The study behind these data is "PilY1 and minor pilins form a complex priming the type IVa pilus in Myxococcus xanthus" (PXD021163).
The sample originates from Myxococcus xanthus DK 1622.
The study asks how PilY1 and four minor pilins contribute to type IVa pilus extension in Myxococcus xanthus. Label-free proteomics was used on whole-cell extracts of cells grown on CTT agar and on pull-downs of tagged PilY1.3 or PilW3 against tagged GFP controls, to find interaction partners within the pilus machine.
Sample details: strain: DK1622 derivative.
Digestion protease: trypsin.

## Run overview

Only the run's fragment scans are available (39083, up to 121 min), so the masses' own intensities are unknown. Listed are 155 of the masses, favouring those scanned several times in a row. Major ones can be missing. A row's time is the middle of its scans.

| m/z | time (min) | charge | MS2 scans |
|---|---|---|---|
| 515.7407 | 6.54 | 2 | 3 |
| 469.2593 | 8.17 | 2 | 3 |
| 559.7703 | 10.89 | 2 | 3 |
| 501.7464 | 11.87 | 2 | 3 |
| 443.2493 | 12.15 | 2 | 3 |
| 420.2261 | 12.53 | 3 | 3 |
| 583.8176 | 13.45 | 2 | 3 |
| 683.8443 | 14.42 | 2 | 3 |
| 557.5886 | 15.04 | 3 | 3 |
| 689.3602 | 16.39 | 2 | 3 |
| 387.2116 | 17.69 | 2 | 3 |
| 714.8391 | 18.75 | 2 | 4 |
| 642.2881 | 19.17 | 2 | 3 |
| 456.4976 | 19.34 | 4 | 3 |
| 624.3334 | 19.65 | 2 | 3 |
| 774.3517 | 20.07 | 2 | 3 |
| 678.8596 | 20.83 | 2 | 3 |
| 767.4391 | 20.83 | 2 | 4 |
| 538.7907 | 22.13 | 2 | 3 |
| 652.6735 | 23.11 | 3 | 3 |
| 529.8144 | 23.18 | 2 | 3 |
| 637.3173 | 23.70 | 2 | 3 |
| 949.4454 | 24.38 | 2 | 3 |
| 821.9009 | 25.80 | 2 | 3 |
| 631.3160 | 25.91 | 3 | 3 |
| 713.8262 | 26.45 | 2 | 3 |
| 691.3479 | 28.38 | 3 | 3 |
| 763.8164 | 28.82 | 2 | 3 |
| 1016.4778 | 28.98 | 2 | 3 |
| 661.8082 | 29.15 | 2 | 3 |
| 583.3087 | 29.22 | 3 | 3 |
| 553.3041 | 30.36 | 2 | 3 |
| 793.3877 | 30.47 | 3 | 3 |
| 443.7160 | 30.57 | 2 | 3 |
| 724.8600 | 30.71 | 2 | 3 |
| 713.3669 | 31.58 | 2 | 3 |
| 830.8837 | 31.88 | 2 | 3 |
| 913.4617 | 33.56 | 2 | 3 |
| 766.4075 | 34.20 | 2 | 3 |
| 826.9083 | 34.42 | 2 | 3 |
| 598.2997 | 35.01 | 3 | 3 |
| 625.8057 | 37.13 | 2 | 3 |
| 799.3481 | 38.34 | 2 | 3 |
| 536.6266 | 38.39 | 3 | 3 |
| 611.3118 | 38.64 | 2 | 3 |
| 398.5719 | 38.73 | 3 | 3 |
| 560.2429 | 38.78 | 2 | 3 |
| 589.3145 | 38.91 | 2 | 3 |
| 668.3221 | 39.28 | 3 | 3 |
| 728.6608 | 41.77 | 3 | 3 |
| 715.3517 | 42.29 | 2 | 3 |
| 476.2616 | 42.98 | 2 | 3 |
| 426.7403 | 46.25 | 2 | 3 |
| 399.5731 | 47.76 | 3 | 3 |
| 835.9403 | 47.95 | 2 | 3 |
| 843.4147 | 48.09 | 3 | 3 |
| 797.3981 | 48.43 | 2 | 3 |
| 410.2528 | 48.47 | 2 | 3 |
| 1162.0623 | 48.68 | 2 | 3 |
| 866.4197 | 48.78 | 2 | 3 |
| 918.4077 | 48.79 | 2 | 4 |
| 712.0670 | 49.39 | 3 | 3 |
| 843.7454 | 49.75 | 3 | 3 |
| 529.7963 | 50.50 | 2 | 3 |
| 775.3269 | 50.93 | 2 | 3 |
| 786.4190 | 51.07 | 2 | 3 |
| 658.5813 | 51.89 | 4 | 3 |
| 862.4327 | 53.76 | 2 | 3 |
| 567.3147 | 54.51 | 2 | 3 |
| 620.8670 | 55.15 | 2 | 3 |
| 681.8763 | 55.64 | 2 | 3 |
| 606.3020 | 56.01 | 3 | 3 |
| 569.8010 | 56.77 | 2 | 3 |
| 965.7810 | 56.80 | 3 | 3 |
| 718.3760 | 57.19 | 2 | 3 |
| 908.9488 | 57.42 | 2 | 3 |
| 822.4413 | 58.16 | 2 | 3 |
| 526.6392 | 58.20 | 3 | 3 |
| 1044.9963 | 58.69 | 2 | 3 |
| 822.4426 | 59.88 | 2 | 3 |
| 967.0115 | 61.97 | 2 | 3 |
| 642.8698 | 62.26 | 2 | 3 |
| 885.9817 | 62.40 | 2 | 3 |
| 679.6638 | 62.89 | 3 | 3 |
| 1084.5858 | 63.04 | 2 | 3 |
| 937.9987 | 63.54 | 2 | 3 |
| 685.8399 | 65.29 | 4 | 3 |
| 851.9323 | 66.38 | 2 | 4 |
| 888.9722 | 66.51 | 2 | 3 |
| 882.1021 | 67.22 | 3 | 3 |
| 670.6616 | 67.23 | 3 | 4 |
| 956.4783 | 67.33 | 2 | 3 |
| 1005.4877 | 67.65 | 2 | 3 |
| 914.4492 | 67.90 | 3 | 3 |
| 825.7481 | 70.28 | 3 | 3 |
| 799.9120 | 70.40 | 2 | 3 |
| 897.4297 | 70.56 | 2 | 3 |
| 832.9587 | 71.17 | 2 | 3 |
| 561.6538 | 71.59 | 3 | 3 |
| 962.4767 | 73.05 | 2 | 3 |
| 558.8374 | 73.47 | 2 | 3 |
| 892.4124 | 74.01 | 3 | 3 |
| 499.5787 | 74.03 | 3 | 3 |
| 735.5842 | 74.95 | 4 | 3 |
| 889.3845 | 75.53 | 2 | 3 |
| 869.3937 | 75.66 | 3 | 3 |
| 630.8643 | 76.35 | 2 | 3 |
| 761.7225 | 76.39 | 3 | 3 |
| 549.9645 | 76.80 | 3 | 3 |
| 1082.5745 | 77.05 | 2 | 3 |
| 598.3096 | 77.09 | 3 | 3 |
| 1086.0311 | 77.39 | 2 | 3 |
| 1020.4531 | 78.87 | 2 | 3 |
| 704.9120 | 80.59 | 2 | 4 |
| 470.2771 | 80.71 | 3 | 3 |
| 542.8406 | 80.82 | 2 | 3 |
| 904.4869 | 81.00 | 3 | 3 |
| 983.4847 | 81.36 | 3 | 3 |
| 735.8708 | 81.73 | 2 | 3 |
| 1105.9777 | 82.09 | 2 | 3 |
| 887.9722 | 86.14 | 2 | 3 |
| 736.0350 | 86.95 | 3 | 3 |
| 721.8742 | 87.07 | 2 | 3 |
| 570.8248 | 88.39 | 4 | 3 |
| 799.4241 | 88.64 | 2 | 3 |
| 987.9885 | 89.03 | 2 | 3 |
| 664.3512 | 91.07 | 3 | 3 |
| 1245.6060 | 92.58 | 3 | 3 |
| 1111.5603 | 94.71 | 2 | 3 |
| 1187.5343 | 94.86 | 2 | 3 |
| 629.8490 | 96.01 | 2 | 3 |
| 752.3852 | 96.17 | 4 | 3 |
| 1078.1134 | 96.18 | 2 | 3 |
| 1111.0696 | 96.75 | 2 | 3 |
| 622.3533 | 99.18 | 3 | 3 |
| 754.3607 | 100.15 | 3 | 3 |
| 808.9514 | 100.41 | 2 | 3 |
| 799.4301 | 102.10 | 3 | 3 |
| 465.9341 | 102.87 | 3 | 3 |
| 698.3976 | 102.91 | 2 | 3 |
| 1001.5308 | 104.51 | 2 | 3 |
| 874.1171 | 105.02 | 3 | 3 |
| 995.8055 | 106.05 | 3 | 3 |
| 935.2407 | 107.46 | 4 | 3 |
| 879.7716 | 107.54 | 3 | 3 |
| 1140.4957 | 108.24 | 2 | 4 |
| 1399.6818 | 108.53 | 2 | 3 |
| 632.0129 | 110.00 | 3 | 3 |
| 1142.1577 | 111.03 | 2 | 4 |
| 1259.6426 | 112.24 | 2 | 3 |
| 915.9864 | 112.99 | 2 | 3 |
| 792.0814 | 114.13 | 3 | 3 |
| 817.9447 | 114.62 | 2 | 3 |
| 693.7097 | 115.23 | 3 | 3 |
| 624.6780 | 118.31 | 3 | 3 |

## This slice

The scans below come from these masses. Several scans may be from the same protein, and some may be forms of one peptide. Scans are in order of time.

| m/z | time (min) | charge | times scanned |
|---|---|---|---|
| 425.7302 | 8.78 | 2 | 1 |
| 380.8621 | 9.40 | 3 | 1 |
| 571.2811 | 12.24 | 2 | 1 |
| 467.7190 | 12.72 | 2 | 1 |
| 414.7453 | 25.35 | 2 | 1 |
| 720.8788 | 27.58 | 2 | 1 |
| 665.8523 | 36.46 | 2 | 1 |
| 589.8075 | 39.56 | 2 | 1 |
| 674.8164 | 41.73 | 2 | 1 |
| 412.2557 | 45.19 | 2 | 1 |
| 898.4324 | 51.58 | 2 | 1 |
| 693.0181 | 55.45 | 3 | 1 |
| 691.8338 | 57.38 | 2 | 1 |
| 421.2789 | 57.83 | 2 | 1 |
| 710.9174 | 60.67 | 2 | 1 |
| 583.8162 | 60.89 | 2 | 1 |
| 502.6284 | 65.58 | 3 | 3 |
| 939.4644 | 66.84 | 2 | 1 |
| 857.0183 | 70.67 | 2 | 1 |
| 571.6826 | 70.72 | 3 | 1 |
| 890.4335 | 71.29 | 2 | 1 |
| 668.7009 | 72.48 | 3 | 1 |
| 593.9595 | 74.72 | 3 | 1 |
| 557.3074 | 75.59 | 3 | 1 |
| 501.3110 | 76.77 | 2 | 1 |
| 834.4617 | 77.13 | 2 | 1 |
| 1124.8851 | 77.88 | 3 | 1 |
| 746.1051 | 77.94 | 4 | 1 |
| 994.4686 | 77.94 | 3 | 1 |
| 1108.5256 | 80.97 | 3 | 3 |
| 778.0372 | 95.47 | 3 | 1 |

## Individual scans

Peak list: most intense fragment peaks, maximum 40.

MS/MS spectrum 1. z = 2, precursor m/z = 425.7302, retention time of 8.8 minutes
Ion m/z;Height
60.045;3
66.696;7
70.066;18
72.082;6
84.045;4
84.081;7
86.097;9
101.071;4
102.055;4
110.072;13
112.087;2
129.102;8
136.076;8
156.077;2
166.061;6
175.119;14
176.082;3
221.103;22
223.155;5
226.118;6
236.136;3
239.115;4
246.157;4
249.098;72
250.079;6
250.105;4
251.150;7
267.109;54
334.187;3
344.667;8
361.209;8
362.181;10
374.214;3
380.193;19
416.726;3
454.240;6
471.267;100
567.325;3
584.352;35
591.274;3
What each peak is: 70.066 is imm. P, 84.045 is imm. E-H2O, 86.097 is imm. L/I, 101.071 is imm. Q, 102.055 is a1, 110.072 is imm. H, 112.087 is imm. R-NH3, 175.119 is y1, 223.155 is internal-HL-CO, 226.118 is internal-PQ, 236.136 is y4^2+, 239.115 is a2, 246.157 is y2, 249.098 is b2-H2O, 251.150 is internal-HL, 267.109 is b2, 361.209 is y6^2+, 362.181 is b3-H2O, 374.214 is y3, 380.193 is b3, 416.726 is precursor-H2O^2+, 454.240 is y4-NH3, 471.267 is y4, 567.325 is y5-NH3, 584.352 is y5
Possible sequences:
1. EHLPQAR | confident

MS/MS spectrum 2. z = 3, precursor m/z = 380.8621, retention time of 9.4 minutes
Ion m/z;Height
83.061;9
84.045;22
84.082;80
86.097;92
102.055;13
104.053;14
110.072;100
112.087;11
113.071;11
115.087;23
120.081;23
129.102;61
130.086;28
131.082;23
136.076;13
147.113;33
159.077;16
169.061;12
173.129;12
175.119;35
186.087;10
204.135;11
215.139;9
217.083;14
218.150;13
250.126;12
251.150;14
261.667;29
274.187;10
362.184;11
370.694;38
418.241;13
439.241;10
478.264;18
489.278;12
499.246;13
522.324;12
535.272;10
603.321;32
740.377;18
What each peak is: 84.045 is imm. E-H2O, 86.097 is imm. L/I, 102.055 is imm. E, 110.072 is imm. H, 112.087 is imm. R-NH3, 131.082 is a2, 159.077 is b2, 175.119 is y1, 186.087 is internal-NA, 217.083 is internal-SE, 251.150 is internal-LH, 362.184 is y7-NH3^2+, 370.694 is y7^2+, 418.241 is y4, 489.278 is y5, 535.272 is y10^2+, 603.321 is y6, 740.377 is y7
Possible sequences:
1. ASELHNAGVSR | confident

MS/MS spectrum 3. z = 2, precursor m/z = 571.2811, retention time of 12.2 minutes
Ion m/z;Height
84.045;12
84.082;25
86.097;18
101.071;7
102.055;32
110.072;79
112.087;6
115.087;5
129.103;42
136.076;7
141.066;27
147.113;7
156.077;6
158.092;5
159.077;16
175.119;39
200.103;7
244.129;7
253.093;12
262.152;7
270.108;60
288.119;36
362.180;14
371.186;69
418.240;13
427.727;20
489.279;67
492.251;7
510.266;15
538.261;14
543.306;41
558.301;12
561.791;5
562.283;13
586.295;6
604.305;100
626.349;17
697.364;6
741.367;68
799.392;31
Relative to scan 2, the neutral mass is about 0.98 Da heavier. The peaks in common include that scan's b2, y1, y4 and y5. Moved by the same mass, divided by the ion's charge: scan 2's y6 to 604.305, y7 to 741.367, y7^2+ to 371.186.
What each peak is: 84.045 is imm. E-H2O, 86.097 is imm. L/I, 102.055 is imm. E, 110.072 is imm. H, 112.087 is imm. R-NH3, 141.066 is b2-H2O, 158.092 is y1-NH3, 159.077 is b2, 175.119 is y1, 244.129 is internal-GVS, 253.093 is internal-HN[Deamidated], 262.152 is y2, 270.108 is b3-H2O, 288.119 is b3, 362.180 is y7-H2O^2+, 371.186 is y7^2+, 418.240 is y4, 427.727 is y8^2+, 489.279 is y5, 492.251 is y9^2+, 510.266 is a5, 538.261 is b5, 562.283 is precursor-H2O^2+, 586.295 is y6-H2O, 604.305 is y6, 741.367 is y7
Possible sequences:
1. ASELHN[Deamidated]AGVSR | confident

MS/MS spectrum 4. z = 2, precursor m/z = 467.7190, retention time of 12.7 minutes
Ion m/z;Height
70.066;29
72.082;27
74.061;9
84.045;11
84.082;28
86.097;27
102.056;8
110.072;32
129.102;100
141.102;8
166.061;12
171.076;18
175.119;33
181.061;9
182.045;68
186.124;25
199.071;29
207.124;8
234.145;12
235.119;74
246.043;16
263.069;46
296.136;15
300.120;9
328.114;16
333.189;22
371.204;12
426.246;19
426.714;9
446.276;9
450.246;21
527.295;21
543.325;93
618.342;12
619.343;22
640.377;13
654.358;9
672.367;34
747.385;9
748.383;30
What each peak is: 70.066 is imm. P, 74.061 is imm. T, 84.045 is imm. E-H2O, 86.097 is imm. L/I, 102.056 is imm. E, 175.119 is y1, 199.071 is b2-CH4SO, 263.069 is b2, 328.114 is b3-CH4SO, 333.189 is y3, 446.276 is y4, 543.325 is y5, 654.358 is y6-H2O, 672.367 is y6
Possible sequences:
1. DM[Oxidation]EPIGTR | confident

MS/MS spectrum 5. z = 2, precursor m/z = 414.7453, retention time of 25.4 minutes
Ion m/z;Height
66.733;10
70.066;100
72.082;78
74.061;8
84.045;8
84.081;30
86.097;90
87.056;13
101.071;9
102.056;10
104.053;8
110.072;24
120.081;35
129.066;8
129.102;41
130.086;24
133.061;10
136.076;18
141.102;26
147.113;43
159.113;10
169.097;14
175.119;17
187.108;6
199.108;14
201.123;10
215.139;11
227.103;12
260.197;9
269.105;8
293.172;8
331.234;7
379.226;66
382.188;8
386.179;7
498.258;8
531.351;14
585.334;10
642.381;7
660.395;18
What each peak is: 70.066 is imm. P, 84.045 is imm. E-H2O, 84.081 is imm. K-NH3, 86.097 is imm. L/I, 102.056 is imm. E, 129.102 is y1-H2O, 130.086 is y1-NH3, 141.102 is a2, 147.113 is y1, 169.097 is b2, 199.108 is internal-PE-CO, 201.123 is internal-SI, 227.103 is internal-PE, 260.197 is y2, 331.234 is y3, 379.226 is y7^2+, 498.258 is b5, 531.351 is y5, 642.381 is y6-H2O, 660.395 is y6
Possible sequences:
1. APESIAIK | confident

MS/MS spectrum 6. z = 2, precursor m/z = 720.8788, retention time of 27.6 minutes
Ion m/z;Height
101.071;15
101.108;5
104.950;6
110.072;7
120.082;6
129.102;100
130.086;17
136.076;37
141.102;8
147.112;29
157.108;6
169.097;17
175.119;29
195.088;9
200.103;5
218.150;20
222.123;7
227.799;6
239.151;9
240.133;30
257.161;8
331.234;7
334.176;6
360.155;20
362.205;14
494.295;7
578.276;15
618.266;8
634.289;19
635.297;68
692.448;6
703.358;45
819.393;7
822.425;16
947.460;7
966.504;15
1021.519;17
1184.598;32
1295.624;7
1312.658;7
What each peak is: 101.071 is imm. Q, 101.108 is a1, 129.102 is y1-H2O, 130.086 is y1-NH3, 136.076 is imm. Y, 147.112 is y1, 218.150 is y2, 239.151 is b2-H2O, 240.133 is b2-NH3, 257.161 is b2, 331.234 is y3, 494.295 is y4, 819.393 is b7, 822.425 is y7, 947.460 is b8, 1021.519 is y9, 1184.598 is y10, 1295.624 is y11-NH3, 1312.658 is y11
Possible sequences:
1. KQYAQAEQYLAK | confident

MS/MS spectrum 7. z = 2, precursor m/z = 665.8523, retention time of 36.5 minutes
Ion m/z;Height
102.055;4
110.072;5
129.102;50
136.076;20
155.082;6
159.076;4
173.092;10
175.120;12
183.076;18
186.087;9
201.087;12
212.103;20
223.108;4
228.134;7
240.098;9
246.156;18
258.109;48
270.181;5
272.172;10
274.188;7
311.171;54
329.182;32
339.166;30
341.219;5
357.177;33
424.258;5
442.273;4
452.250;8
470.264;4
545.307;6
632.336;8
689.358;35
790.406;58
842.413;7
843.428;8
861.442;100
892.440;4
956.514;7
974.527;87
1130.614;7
What each peak is: 102.055 is a1, 159.076 is internal-TG, 173.092 is a2, 175.120 is y1, 183.076 is b2-H2O, 201.087 is b2, 228.134 is internal-AGV, 240.098 is b3-H2O, 246.156 is y2, 258.109 is b3, 270.181 is internal-GVI, 329.182 is a4, 339.166 is b4-H2O, 341.219 is internal-AGVI, 357.177 is b4, 452.250 is b5-H2O, 470.264 is b5, 545.307 is y5, 632.336 is y6, 689.358 is y7, 790.406 is y8, 843.428 is b10, 861.442 is y9, 956.514 is b11, 974.527 is y10, 1130.614 is y12
Possible sequences:
1. EAGVIATGSGLEAR | confident

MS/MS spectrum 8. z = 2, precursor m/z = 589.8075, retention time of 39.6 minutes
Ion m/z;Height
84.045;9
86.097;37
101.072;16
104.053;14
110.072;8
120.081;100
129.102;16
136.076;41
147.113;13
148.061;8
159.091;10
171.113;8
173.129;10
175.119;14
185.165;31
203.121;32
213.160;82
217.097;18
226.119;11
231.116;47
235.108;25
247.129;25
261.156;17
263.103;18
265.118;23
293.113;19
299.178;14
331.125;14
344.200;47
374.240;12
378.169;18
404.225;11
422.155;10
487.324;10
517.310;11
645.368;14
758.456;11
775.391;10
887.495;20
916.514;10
What each peak is: 86.097 is imm. L/I, 120.081 is imm. F, 129.102 is y1-H2O, 147.113 is y1, 235.108 is a2, 261.156 is y2, 263.103 is b2, 331.125 is internal-GN[Deamidated]SA, 374.240 is y3, 487.324 is y4, 916.514 is y9
Possible sequences:
1. FDGN[Deamidated]SAVLINK | likely

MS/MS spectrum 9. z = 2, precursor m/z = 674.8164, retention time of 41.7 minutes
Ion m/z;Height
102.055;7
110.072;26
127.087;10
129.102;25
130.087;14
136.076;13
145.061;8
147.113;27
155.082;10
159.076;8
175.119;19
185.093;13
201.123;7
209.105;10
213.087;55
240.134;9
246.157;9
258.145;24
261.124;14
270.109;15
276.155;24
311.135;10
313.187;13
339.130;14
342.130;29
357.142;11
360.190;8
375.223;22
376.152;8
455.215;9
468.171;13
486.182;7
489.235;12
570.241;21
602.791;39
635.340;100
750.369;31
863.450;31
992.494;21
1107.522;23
What each peak is: 102.055 is imm. E, 127.087 is internal-GP-CO, 129.102 is y1-H2O, 130.087 is y1-NH3, 136.076 is imm. Y, 145.061 is b2, 147.113 is y1, 155.082 is internal-GP, 185.093 is internal-PD-CO, 213.087 is internal-PD, 258.145 is y2-H2O, 261.124 is internal-PY, 270.109 is internal-GPD, 276.155 is y2, 339.130 is b4-H2O, 342.130 is internal-PDE, 357.142 is b4, 360.190 is internal-PYV, 375.223 is y3, 376.152 is internal-DPY, 455.215 is internal-PDEL, 468.171 is b5-H2O, 486.182 is b5, 489.235 is internal-LDPY, 570.241 is internal-PDELD, 602.791 is y10^2+, 635.340 is y5, 750.369 is y6, 863.450 is y7, 992.494 is y8, 1107.522 is y9
Possible sequences:
1. SGPDELDPYVEK | confident

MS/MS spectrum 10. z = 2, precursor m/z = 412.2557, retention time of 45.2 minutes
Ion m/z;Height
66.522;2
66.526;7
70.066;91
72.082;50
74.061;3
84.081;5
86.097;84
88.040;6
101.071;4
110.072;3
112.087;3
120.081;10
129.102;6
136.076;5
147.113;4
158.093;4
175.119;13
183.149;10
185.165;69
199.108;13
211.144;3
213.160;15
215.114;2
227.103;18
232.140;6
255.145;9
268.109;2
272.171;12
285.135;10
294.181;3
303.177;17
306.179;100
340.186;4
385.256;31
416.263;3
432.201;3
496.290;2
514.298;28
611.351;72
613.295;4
What each peak is: 70.066 is imm. P, 72.082 is imm. V, 86.097 is imm. L/I, 112.087 is imm. R-NH3, 158.093 is y1-NH3, 175.119 is y1, 183.149 is internal-LP-CO, 185.165 is a2, 199.108 is internal-PE-CO, 211.144 is internal-LP, 213.160 is b2, 227.103 is internal-PE, 255.145 is y2-NH3, 272.171 is y2, 306.179 is y5^2+, 340.186 is internal-LPE, 385.256 is y3, 496.290 is y4-H2O, 514.298 is y4, 611.351 is y5
Possible sequences:
1. VLPELPR | confident

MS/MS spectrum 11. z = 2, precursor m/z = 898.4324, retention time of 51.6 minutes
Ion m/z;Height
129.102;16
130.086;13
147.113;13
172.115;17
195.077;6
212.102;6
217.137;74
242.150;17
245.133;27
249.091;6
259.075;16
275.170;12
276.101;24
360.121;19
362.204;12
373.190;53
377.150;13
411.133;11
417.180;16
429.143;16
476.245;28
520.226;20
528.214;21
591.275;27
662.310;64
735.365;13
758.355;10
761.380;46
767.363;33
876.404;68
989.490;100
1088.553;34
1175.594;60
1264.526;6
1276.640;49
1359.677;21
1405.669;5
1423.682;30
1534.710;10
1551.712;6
What each peak is: 129.102 is y1-H2O, 130.086 is y1-NH3, 147.113 is y1, 217.137 is a2, 242.150 is internal-IQ, 245.133 is b2, 249.091 is internal-M[Oxidation]T, 275.170 is y3, 276.101 is internal-QM[Oxidation], 362.204 is y4, 373.190 is b3, 377.150 is internal-QM[Oxidation]T, 476.245 is y5, 520.226 is b4, 591.275 is y6, 662.310 is y7, 761.380 is y8, 767.363 is y15-H2O^2+, 876.404 is y9, 989.490 is y10, 1088.553 is y11, 1175.594 is y12, 1276.640 is y13, 1359.677 is y14-CH4SO, 1405.669 is y14-H2O, 1423.682 is y14, 1534.710 is y15-NH3, 1551.712 is y15
Possible sequences:
1. MIQM[Oxidation]TSVLDVADNSGAK | confident

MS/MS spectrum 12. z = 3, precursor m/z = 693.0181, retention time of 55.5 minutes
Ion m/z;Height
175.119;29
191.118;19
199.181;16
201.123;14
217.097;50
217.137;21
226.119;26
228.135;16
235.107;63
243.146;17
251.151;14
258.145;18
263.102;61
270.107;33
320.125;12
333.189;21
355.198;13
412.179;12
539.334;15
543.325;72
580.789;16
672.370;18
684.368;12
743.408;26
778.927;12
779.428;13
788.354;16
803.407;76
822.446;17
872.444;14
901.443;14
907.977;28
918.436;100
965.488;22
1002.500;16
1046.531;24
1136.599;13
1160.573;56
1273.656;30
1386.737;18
Compared with scan 4, this peptide measures about 1142.61 Da heavier. Recurring here: scan 4's y1, y3, y5 and y6.
What each peak is: 175.119 is y1, 228.135 is internal-IN, 235.107 is a2, 243.146 is internal-NK, 258.145 is internal-SAV, 263.102 is b2, 320.125 is b3, 333.189 is y3, 543.325 is y5, 580.789 is y10^2+, 672.370 is y6, 743.408 is y13^2+, 778.927 is y14^2+, 779.428 is y14^2+ 13C, 803.407 is y7, 822.446 is y15^2+, 901.443 is b17^2+, 907.977 is y17^2+, 918.436 is y8, 965.488 is y18^2+, 1046.531 is y9, 1160.573 is y10, 1273.656 is y11, 1386.737 is y12
Possible sequences:
1. FDGNSAVLINKDMEPIGTR | confident

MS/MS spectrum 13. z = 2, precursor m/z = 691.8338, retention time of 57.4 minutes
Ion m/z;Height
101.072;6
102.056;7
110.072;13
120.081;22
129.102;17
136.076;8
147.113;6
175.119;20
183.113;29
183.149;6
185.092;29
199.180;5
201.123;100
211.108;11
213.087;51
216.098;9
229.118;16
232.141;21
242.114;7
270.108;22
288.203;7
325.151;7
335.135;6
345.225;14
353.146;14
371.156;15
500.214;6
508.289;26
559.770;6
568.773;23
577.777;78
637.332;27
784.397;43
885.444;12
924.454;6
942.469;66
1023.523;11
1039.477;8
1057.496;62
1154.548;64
What each peak is: 102.056 is a1, 120.081 is imm. F, 136.076 is imm. Y, 175.119 is y1, 185.092 is internal-PD-CO, 201.123 is a2, 211.108 is b2-H2O, 213.087 is internal-PD, 229.118 is b2, 232.141 is y2, 270.108 is internal-PDG, 345.225 is y3, 371.156 is internal-PDGT, 508.289 is y4, 568.773 is y10-H2O^2+, 577.777 is y10^2+, 637.332 is y5, 784.397 is y6, 885.444 is y7, 924.454 is y8-H2O, 942.469 is y8, 1039.477 is y9-H2O, 1057.496 is y9, 1154.548 is y10
Possible sequences:
1. EVPDGTFEYLGR | confident

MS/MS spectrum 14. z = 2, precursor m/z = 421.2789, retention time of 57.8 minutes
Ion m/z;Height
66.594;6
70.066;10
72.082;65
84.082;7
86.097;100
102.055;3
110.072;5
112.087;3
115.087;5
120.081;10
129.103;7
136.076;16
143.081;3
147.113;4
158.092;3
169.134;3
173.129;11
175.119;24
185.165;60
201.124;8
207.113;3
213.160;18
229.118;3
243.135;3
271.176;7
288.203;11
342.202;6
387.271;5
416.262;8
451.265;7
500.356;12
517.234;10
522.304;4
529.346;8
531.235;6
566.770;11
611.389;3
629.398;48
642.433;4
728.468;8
What each peak is: 72.082 is imm. V, 86.097 is imm. L/I, 102.055 is imm. E, 112.087 is imm. R-NH3, 158.092 is y1-NH3, 175.119 is y1, 185.165 is a2, 201.124 is internal-VE-CO, 213.160 is b2, 229.118 is internal-VE, 243.135 is internal-EL, 271.176 is y2-NH3, 288.203 is y2, 342.202 is b3, 387.271 is y3, 500.356 is y4, 611.389 is y5-H2O, 629.398 is y5, 728.468 is y6
Possible sequences:
1. LVELVLR | confident

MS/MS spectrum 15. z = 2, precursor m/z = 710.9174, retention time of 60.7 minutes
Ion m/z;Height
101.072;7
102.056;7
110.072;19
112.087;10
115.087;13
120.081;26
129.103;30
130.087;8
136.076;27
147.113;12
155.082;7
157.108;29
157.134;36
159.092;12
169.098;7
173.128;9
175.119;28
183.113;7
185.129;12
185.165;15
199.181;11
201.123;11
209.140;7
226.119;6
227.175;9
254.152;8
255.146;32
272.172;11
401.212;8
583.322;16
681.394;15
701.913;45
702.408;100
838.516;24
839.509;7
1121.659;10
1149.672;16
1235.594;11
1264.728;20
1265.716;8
What each peak is: 102.056 is imm. E, 112.087 is imm. R-NH3, 157.108 is y1-H2O, 173.128 is internal-SL-CO, 175.119 is y1, 183.113 is internal-SL-H2O, 199.181 is internal-LL-CO, 201.123 is internal-SL, 227.175 is internal-LL, 254.152 is internal-GVP, 255.146 is y2-NH3, 272.172 is y2, 583.322 is b5, 701.913 is precursor-H2O^2+, 702.408 is precursor-NH3^2+, 838.516 is y8, 1149.672 is b11, 1264.728 is y12
Possible sequences:
1. RPSLEPLLSGVPR | probable

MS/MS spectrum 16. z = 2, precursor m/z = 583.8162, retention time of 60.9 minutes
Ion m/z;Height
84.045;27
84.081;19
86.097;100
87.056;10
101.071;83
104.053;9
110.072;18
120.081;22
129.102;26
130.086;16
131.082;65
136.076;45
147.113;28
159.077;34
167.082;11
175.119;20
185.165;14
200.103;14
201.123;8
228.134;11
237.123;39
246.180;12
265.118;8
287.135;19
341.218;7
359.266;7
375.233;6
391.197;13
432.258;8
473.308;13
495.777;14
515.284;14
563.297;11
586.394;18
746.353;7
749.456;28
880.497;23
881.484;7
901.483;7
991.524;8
What each peak is: 84.045 is imm. Q-NH3, 84.081 is imm. K-NH3, 86.097 is imm. L/I, 87.056 is imm. N, 101.071 is imm. Q, 104.053 is imm. M, 129.102 is y1-H2O, 130.086 is y1-NH3, 131.082 is a2, 136.076 is imm. Y, 147.113 is y1, 159.077 is b2, 200.103 is internal-AQ, 228.134 is internal-LN, 246.180 is y2, 287.135 is b3, 341.218 is internal-LNL, 359.266 is y3, 375.233 is y6^2+, 391.197 is internal-YLN, 473.308 is y4, 586.394 is y5, 749.456 is y6, 880.497 is y7, 991.524 is y8-NH3
Possible sequences:
1. SAQMYLNLVK | confident

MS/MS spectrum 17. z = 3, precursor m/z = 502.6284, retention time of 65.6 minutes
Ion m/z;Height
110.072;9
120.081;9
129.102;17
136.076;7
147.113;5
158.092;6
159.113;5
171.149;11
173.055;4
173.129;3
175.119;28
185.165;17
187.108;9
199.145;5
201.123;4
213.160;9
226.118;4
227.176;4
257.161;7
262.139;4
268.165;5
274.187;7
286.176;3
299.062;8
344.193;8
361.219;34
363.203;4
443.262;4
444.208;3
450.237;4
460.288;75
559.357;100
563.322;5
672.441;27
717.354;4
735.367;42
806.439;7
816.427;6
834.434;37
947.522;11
What each peak is: 136.076 is imm. Y, 158.092 is y1-NH3, 159.113 is internal-VS-CO, 171.149 is internal-VV-CO, 173.055 is internal-GD, 173.129 is internal-SI-CO, 175.119 is y1, 185.165 is internal-VI-CO, 187.108 is internal-VS, 199.145 is internal-VV, 201.123 is internal-SI, 213.160 is internal-VI, 257.161 is y2-NH3, 268.165 is internal-VVS-H2O, 274.187 is y2, 286.176 is internal-VVS, 344.193 is y3-NH3, 361.219 is y3, 363.203 is b3, 443.262 is y4-NH3, 450.237 is b4, 460.288 is y4, 559.357 is y5, 563.322 is b5, 672.441 is y6, 717.354 is b7-H2O, 735.367 is b7, 806.439 is a8, 816.427 is b8-H2O, 834.434 is b8, 947.522 is b9
Possible sequences:
1. KYASIGDVIVVSVR | confident

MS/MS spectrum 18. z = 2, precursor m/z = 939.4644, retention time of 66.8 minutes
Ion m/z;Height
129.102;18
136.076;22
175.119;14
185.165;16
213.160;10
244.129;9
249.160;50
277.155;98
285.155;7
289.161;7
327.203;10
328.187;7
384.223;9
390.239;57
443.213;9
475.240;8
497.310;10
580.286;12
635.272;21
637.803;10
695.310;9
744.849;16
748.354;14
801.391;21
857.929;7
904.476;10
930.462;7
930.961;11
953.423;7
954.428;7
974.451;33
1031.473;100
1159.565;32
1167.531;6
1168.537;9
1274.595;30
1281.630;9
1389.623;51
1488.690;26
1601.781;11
What each peak is: 136.076 is imm. Y, 175.119 is y1, 185.165 is internal-LV-CO, 213.160 is internal-LV, 244.129 is internal-DK, 249.160 is a2, 277.155 is b2, 289.161 is y2, 328.187 is internal-LVD, 390.239 is b3, 443.213 is internal-LVDD, 475.240 is y3, 580.286 is y9^2+, 635.272 is y4, 637.803 is y10^2+, 695.310 is y11^2+, 744.849 is y12^2+, 748.354 is y5, 801.391 is y13^2+, 857.929 is y14^2+, 904.476 is b8, 930.462 is precursor-H2O^2+, 930.961 is precursor-H2O^2+ 13C, 974.451 is y7, 1031.473 is y8, 1159.565 is y9, 1274.595 is y10, 1389.623 is y11, 1488.690 is y12, 1601.781 is y13
Possible sequences:
1. YLLVDDKGPEIC[Carbamidomethyl]WNR | confident

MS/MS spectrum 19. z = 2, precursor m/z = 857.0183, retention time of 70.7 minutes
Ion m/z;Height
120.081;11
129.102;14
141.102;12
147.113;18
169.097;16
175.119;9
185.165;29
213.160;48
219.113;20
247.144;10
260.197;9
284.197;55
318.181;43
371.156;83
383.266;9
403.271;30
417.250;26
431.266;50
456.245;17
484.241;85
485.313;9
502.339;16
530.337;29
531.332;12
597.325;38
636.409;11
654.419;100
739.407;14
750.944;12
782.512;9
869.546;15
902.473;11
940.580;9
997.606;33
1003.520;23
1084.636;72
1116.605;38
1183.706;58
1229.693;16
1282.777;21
What each peak is: 120.081 is imm. F, 129.102 is y1-H2O, 147.113 is y1, 185.165 is a2, 213.160 is b2, 219.113 is internal-AF, 247.144 is internal-FV, 260.197 is y2, 284.197 is b3, 318.181 is internal-VAF, 403.271 is a4, 417.250 is internal-VAFV, 431.266 is b4, 502.339 is a5, 530.337 is b5, 636.409 is y6-H2O, 654.419 is y6, 750.944 is y15^2+, 782.512 is y7, 869.546 is y8, 940.580 is y9, 997.606 is y10, 1084.636 is y11, 1183.706 is y12, 1282.777 is y13
Possible sequences:
1. LVAFVVSGASKPPSLLK | confident

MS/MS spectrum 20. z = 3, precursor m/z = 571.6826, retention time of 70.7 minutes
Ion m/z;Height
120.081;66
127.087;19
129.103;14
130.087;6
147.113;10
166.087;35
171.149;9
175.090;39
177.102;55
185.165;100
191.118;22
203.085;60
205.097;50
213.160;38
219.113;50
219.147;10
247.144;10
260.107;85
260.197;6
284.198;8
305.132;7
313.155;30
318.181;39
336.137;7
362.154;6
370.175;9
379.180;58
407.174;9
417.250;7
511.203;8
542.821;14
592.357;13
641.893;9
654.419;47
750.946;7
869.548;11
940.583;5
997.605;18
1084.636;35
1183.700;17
Same neutral mass as scan 19, at another charge and at about the same time. Shared peaks include scan 19's y2, y6, y8, y9, y10, y11, y12 and y15^2+.
What each peak is: 120.081 is imm. F, 129.103 is y1-H2O, 130.087 is y1-NH3, 147.113 is y1, 185.165 is a2, 213.160 is b2, 260.197 is y2, 284.198 is b3, 318.181 is internal-VAF, 417.250 is internal-VAFV, 542.821 is y11^2+, 592.357 is y12^2+, 641.893 is y13^2+, 654.419 is y6, 750.946 is y15^2+, 869.548 is y8, 940.583 is y9, 997.605 is y10, 1084.636 is y11, 1183.700 is y12
Possible sequences:
1. LVAFVVSGASKPPSLLK | confident

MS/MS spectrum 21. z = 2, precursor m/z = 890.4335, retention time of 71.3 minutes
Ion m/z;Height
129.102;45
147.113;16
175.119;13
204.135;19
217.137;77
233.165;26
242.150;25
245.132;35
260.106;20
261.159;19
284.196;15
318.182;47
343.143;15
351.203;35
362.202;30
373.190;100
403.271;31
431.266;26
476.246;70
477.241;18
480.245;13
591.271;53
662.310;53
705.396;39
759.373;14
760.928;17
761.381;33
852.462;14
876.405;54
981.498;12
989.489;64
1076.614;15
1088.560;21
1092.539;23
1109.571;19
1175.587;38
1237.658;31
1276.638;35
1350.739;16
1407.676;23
Compared with scan 11, this peptide measures about 16.00 Da lighter. Recurring here: that scan's y6, y7, y8, y9, y10, y11, y12 and y13. Shifted by that mass: that scan's y14 to 1407.676.
What each peak is: 129.102 is y1-H2O, 147.113 is y1, 217.137 is a2, 242.150 is internal-IQ, 245.132 is b2, 260.106 is internal-QM, 362.202 is y4, 373.190 is b3, 476.246 is y5, 591.271 is y6, 662.310 is y7, 759.373 is y15-H2O^2+, 761.381 is y8, 876.405 is y9, 989.489 is y10, 1088.560 is y11, 1175.587 is y12, 1276.638 is y13, 1407.676 is y14
Possible sequences:
1. MIQMTSVLDVADNSGAK | confident
Probably mixed in: FLGLLKQEFPKEFGK, 2+, precursor 891.01. Ions: 204.135 is y2, 261.159 is b2, 318.182 is b3, 351.203 is y3, 431.266 is b4, 480.245 is y4, 705.396 is y6, 852.462 is y7, 981.498 is y8, 1076.614 is b9, 1237.658 is y10, 1350.739 is y11

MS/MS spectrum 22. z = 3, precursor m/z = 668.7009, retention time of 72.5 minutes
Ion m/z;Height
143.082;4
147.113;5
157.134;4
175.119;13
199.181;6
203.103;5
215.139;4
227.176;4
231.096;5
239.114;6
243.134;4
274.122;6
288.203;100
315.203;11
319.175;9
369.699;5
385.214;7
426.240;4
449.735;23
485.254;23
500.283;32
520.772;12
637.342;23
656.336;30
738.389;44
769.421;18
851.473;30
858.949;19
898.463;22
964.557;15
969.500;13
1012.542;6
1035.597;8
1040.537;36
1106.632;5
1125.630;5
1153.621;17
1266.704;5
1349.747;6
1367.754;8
What each peak is: 143.082 is internal-AA, 175.119 is y1, 199.181 is internal-LL-CO, 215.139 is internal-LT, 227.176 is internal-LL, 239.114 is internal-TH, 243.134 is internal-IE, 288.203 is y2, 319.175 is y5^2+, 369.699 is y6^2+, 385.214 is b7^2+, 426.240 is y7^2+, 449.735 is b8^2+, 485.254 is b9^2+, 500.283 is y4, 520.772 is b10^2+, 637.342 is y5, 656.336 is b6, 738.389 is y6, 769.421 is b7, 851.473 is y7, 858.949 is b16^2+, 898.463 is b8, 964.557 is y8, 969.500 is b9, 1012.542 is a10, 1035.597 is y9, 1040.537 is b10, 1106.632 is y10, 1125.630 is a11, 1153.621 is b11, 1266.704 is b12, 1349.747 is b13-H2O, 1367.754 is b13
Possible sequences:
1. RIEAGEIEAALLTHPDIR | confident

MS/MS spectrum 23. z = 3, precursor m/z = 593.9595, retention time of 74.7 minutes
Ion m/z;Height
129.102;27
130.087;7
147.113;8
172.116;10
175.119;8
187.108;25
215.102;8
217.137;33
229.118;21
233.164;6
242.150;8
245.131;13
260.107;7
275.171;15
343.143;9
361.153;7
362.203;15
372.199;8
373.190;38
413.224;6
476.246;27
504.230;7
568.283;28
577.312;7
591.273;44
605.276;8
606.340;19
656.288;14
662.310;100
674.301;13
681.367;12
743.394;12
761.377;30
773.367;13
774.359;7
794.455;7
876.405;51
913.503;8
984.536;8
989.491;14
Same neutral mass as scan 21, at another charge, but 3 min later. Shared peaks include scan 21's y1, y4, y5, y6, y7, y8, y9 and y10.
What each peak is: 129.102 is y1-H2O, 130.087 is y1-NH3, 147.113 is y1, 187.108 is internal-SV, 215.102 is internal-DV, 217.137 is a2, 229.118 is internal-LD, 242.150 is internal-IQ, 245.131 is b2, 260.107 is internal-QM, 275.171 is y3, 343.143 is internal-QMT-H2O, 361.153 is internal-QMT, 362.203 is y4, 373.190 is b3, 476.246 is y5, 504.230 is b4, 591.273 is y6, 605.276 is b5, 662.310 is y7, 674.301 is b6-H2O, 761.377 is y8, 773.367 is b7-H2O, 774.359 is b7-NH3, 876.405 is y9, 989.491 is y10
Possible sequences:
1. MIQMTSVLDVADNSGAK | confident
Probably mixed in: GRPAADILKDTLHAAVHGINFR, 4+, precursor 593.83. Ions: 175.119 is y1, 568.283 is b6, 681.367 is b7, 743.394 is y6, 794.455 is b8, 913.503 is y8, 984.536 is y9

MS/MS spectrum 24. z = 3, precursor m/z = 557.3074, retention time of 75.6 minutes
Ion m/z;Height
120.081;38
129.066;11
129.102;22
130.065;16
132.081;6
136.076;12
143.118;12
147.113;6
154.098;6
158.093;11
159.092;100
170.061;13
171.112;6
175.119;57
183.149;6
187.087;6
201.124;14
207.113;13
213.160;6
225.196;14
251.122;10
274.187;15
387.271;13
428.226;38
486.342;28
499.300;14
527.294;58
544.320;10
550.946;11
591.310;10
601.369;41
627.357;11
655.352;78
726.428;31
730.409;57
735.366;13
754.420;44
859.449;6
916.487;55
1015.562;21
What each peak is: 143.118 is internal-AV-CO, 158.093 is y1-NH3, 159.092 is imm. W, 171.112 is internal-AV, 175.119 is y1, 213.160 is internal-VL, 274.187 is y2, 387.271 is y3, 428.226 is b4, 486.342 is y4, 499.300 is a5, 527.294 is b5, 601.369 is y5, 627.357 is a6, 655.352 is b6, 726.428 is a7, 730.409 is y6, 754.420 is b7, 916.487 is y7, 1015.562 is y8
Possible sequences:
1. RAEAVQVWEDVLVR | confident

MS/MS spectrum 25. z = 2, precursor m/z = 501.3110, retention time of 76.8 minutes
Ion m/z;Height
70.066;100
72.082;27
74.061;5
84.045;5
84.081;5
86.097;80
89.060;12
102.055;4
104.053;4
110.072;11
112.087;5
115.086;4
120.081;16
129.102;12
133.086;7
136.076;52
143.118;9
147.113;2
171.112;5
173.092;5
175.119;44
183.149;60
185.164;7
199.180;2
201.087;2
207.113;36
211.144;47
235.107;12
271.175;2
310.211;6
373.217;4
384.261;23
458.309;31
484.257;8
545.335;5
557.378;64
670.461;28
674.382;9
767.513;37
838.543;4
What each peak is: 70.066 is imm. P, 72.082 is imm. V, 86.097 is imm. L/I, 112.087 is imm. R-NH3, 136.076 is imm. Y, 143.118 is internal-GL-CO, 171.112 is internal-GL, 175.119 is y1, 183.149 is internal-PL-CO, 207.113 is a2, 211.144 is internal-PL, 235.107 is b2, 271.175 is y2-NH3, 310.211 is internal-PLV, 384.261 is y7^2+, 458.309 is y4, 557.378 is y5, 670.461 is y6, 767.513 is y7, 838.543 is y8
Possible sequences:
1. YAPLVGLLR | confident

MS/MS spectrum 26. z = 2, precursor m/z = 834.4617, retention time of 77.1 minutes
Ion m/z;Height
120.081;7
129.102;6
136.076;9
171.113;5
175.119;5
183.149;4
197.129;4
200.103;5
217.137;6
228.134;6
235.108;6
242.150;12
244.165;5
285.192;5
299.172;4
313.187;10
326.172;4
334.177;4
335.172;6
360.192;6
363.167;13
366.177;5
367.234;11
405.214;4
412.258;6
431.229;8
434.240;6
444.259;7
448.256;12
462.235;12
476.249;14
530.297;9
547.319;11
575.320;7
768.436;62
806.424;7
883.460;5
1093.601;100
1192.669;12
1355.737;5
What each peak is: 136.076 is imm. Y, 171.113 is b2, 175.119 is y1, 197.129 is internal-VP, 200.103 is internal-GAA, 228.134 is internal-LN, 235.108 is internal-AY, 242.150 is b3, 285.192 is a4, 313.187 is b4, 326.172 is internal-PLD, 334.177 is internal-AYV, 360.192 is internal-YVP, 363.167 is internal-GAAY, 405.214 is internal-AAYV, 431.229 is internal-AYVP, 444.259 is y4, 448.256 is a5, 476.249 is b5, 575.320 is b6, 768.436 is y7, 883.460 is y8, 1093.601 is y10, 1192.669 is y11, 1355.737 is y12
Possible sequences:
1. LGAAYVPLDPLNPATR | confident

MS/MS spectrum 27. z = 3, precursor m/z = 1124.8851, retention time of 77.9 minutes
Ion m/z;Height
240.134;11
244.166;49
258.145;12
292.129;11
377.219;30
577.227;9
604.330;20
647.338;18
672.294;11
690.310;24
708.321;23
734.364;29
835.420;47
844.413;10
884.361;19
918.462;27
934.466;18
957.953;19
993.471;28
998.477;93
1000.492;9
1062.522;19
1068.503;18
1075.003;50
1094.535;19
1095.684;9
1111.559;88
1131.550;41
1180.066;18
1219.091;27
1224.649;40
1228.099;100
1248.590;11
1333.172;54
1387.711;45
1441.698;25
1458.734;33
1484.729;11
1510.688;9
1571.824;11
What each peak is: 240.134 is b3-H2O, 244.166 is y2, 258.145 is b3, 292.129 is internal-SGF, 647.338 is y7, 690.310 is b7-H2O, 708.321 is b7, 734.364 is y8, 835.420 is y9, 918.462 is b9, 957.953 is b19^2+, 993.471 is b20^2+, 998.477 is y10, 1062.522 is y21^2+, 1075.003 is b21^2+, 1094.535 is b11-H2O, 1111.559 is y11, 1131.550 is b22^2+, 1219.091 is y24-H2O^2+, 1224.649 is y12, 1228.099 is y24^2+, 1333.172 is y26^2+, 1387.711 is y13, 1441.698 is y14-NH3, 1458.734 is y14, 1484.729 is y29^2+, 1571.824 is y15
Possible sequences:
1. LSGFSSEPLPPHGAGDHDLAYILYTSGSTGTPK | probable

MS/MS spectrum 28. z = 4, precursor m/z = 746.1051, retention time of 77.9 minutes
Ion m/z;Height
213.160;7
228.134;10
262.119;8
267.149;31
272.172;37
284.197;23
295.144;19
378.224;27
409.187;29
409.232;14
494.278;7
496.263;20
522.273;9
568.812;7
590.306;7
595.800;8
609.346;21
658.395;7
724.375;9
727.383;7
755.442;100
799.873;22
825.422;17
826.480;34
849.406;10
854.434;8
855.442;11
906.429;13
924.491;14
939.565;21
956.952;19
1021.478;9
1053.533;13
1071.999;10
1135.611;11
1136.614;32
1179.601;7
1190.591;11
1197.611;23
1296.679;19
What each peak is: 228.134 is internal-NL, 262.119 is internal-FN, 267.149 is a2, 295.144 is b2, 409.187 is b3, 409.232 is y3, 494.278 is a4, 496.263 is y4, 522.273 is b4, 595.800 is y10^2+, 609.346 is y5, 724.375 is y6, 799.873 is y13^2+, 825.422 is y7, 849.406 is y14^2+, 906.429 is y15^2+, 924.491 is y8, 956.952 is y16^2+, 1021.478 is y17^2+, 1053.533 is y9, 1071.999 is y18^2+, 1190.591 is y10
Possible sequences:
1. FFNLYGPTETNVC[Carbamidomethyl]TFHEVTDISPHR | confident
Probably mixed in: VLSVTHVDTSTGVLAPAEALVR, 3+, precursor 745.75. Ions: 213.160 is b2, 755.442 is y7, 826.480 is y8, 939.565 is y9, 1197.611 is b12, 1296.679 is b13

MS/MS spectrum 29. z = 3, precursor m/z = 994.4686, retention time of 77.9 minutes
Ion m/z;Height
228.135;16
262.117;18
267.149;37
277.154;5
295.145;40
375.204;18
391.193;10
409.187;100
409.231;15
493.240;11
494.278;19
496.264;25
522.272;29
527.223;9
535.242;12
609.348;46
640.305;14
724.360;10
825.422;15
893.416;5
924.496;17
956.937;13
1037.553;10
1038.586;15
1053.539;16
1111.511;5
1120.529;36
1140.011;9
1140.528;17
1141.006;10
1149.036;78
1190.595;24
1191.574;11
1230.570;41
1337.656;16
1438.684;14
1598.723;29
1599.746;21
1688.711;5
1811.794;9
The same neutral mass as scan 28, at another charge and at about the same time. The peaks in common include that scan's b4, y3, y4, y5, y7, y8, y9 and y10.
What each peak is: 228.135 is internal-NL, 262.117 is internal-FN, 267.149 is a2, 277.154 is internal-LY, 295.145 is b2, 375.204 is internal-FNL, 409.187 is b3, 409.231 is y3, 494.278 is a4, 496.264 is y4, 522.272 is b4, 609.348 is y5, 825.422 is y7, 924.496 is y8, 1053.539 is y9, 1111.511 is y19-H2O^2+, 1120.529 is y19^2+, 1140.528 is y20-NH3^2+, 1149.036 is y20^2+, 1190.595 is y10, 1230.570 is y21^2+, 1337.656 is y11, 1598.723 is y13
Possible sequences:
1. FFNLYGPTETNVC[Carbamidomethyl]TFHEVTDISPHR | confident

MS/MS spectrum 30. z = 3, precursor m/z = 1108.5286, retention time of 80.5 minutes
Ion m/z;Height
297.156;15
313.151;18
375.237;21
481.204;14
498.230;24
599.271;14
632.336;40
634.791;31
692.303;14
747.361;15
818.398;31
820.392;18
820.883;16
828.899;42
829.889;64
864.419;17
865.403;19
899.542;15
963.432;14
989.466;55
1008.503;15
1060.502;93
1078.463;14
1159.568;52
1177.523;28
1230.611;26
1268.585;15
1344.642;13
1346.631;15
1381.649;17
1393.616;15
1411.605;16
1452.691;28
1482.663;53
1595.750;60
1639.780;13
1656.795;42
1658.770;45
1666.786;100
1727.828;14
What each peak is: none
Possible sequences: no reliable match

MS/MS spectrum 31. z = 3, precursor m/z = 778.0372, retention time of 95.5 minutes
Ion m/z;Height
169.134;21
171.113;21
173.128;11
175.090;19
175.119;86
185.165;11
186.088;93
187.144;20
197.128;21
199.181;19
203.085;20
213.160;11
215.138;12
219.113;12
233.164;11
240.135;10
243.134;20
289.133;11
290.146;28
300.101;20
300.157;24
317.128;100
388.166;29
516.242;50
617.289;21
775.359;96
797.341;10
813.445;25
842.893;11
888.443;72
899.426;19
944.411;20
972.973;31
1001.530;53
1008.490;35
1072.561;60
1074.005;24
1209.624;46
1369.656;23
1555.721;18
What each peak is: 171.113 is internal-LG, 175.090 is internal-AM-CO, 175.119 is y1, 186.088 is b2, 203.085 is internal-AM, 215.138 is internal-IE-CO, 219.113 is internal-AF, 243.134 is internal-IE, 289.133 is a3, 290.146 is y2, 300.101 is b3-NH3, 300.157 is internal-TTP, 317.128 is b3, 388.166 is b4, 516.242 is y4, 617.289 is y5, 775.359 is y7, 842.893 is y14^2+, 888.443 is y8, 899.426 is y15^2+, 972.973 is y16^2+, 1001.530 is y9, 1008.490 is y17^2+, 1072.561 is y10, 1074.005 is y18^2+, 1209.624 is y11, 1369.656 is y12, 1555.721 is y13
Possible sequences:
1. NAMAFIEWC[Carbamidomethyl]HALLGTTPEDR | confident

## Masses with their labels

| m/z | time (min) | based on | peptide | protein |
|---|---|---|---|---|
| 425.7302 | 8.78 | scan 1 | EHLPQAR | Amino acid adenyltransferase (Q1D4E3) |
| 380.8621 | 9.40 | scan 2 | ASELHNAGVSR | Amino acid adenyltransferase (Q1D4E3) |
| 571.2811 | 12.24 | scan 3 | ASELHN[Deamidated]AGVSR | Amino acid adenyltransferase (Q1D4E3) |
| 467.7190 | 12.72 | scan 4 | DM[Oxidation]EPIGTR | rplN |
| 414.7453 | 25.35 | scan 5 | APESIAIK | Amino acid adenyltransferase (Q1D4E3) |
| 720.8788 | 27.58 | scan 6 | KQYAQAEQYLAK | Tetratricopeptide repeat protein (Q1DAT8) |
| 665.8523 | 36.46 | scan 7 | EAGVIATGSGLEAR | Amino acid adenyltransferase (Q1D4E3) |
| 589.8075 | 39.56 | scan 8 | FDGN[Deamidated]SAVLINK (uncertain) | rplN, if the peptide is right |
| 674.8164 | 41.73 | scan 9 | SGPDELDPYVEK | Tetratricopeptide repeat protein (Q1DAT8) |
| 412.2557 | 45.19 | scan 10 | VLPELPR | Amino acid adenyltransferase (Q1D4E3) |
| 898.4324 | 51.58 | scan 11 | MIQM[Oxidation]TSVLDVADNSGAK | rplN |
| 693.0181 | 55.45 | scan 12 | FDGNSAVLINKDMEPIGTR | rplN |
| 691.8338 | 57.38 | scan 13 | EVPDGTFEYLGR | Amino acid adenyltransferase (Q1D4E3) |
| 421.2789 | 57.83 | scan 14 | LVELVLR | Amino acid adenyltransferase (Q1D4E3) |
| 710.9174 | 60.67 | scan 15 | RPSLEPLLSGVPR | selA |
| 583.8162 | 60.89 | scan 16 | SAQMYLNLVK | Tetratricopeptide repeat protein (Q1DAT8) |
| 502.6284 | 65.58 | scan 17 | KYASIGDVIVVSVR | rplN |
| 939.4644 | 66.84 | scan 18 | YLLVDDKGPEIC[Carbamidomethyl]WNR | Amino acid adenyltransferase (Q1D4E3) |
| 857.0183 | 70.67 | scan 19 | LVAFVVSGASKPPSLLK | Amino acid adenyltransferase (Q1D4E3) |
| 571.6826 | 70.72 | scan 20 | LVAFVVSGASKPPSLLK | Amino acid adenyltransferase (Q1D4E3) |
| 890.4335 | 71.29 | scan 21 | MIQMTSVLDVADNSGAK | rplN |
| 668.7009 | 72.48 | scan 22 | RIEAGEIEAALLTHPDIR | Amino acid adenyltransferase (Q1D4E3) |
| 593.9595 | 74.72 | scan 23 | MIQMTSVLDVADNSGAK | rplN |
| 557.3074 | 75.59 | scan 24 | RAEAVQVWEDVLVR | Tetratricopeptide repeat protein (Q1DAT8) |
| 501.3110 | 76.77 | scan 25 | YAPLVGLLR | selA |
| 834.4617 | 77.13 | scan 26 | LGAAYVPLDPLNPATR | Amino acid adenyltransferase (Q1D4E3) |
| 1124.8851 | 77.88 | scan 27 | LSGFSSEPLPPHGAGDHDLAYILYTSGSTGTPK | Amino acid adenyltransferase (Q1D4E3) |
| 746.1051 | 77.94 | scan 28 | FFNLYGPTETNVC[Carbamidomethyl]TFHEVTDISPHR | Amino acid adenyltransferase (Q1D4E3) |
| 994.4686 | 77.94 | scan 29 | FFNLYGPTETNVC[Carbamidomethyl]TFHEVTDISPHR | Amino acid adenyltransferase (Q1D4E3) |
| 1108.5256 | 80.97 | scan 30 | unknown | - |
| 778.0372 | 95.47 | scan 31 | NAMAFIEWC[Carbamidomethyl]HALLGTTPEDR | Amino acid adenyltransferase (Q1D4E3) |

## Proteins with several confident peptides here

- Scans 1, 2, 3, 5, 7, 10, 13, 14, 18, 19, 20, 22, 26, 27, 28, 29 and 31: 14 peptides of Amino acid adenyltransferase (MXAN_4305, Q1D4E3). These scans cover residues 14-21, 74-89, 109-119, 122-169, 177-196, 236-242, 292-323, 390-401, 412-460 and 480-486 of its 504 residues.
- Scans 4, 11, 12, 17, 21 and 23: 4 peptides of Large ribosomal subunit protein uL14 (rplN, Q1D765). These scans cover residues 1-17, 31-44 and 79-97 of its 122 residues. Scan 8 may belong here too.
- Scans 6, 9, 16 and 24: 4 peptides of Tetratricopeptide repeat protein (MXAN_2000, Q1DAT8). These scans cover residues 19-30, 105-116, 203-216 and 222-231 of its 240 residues.
- Scans 15 and 25: 2 peptides of L-seryl-tRNA(Sec) selenium transferase (selA, Q1D729). These scans cover residues 28-40 and 134-142 of its 465 residues.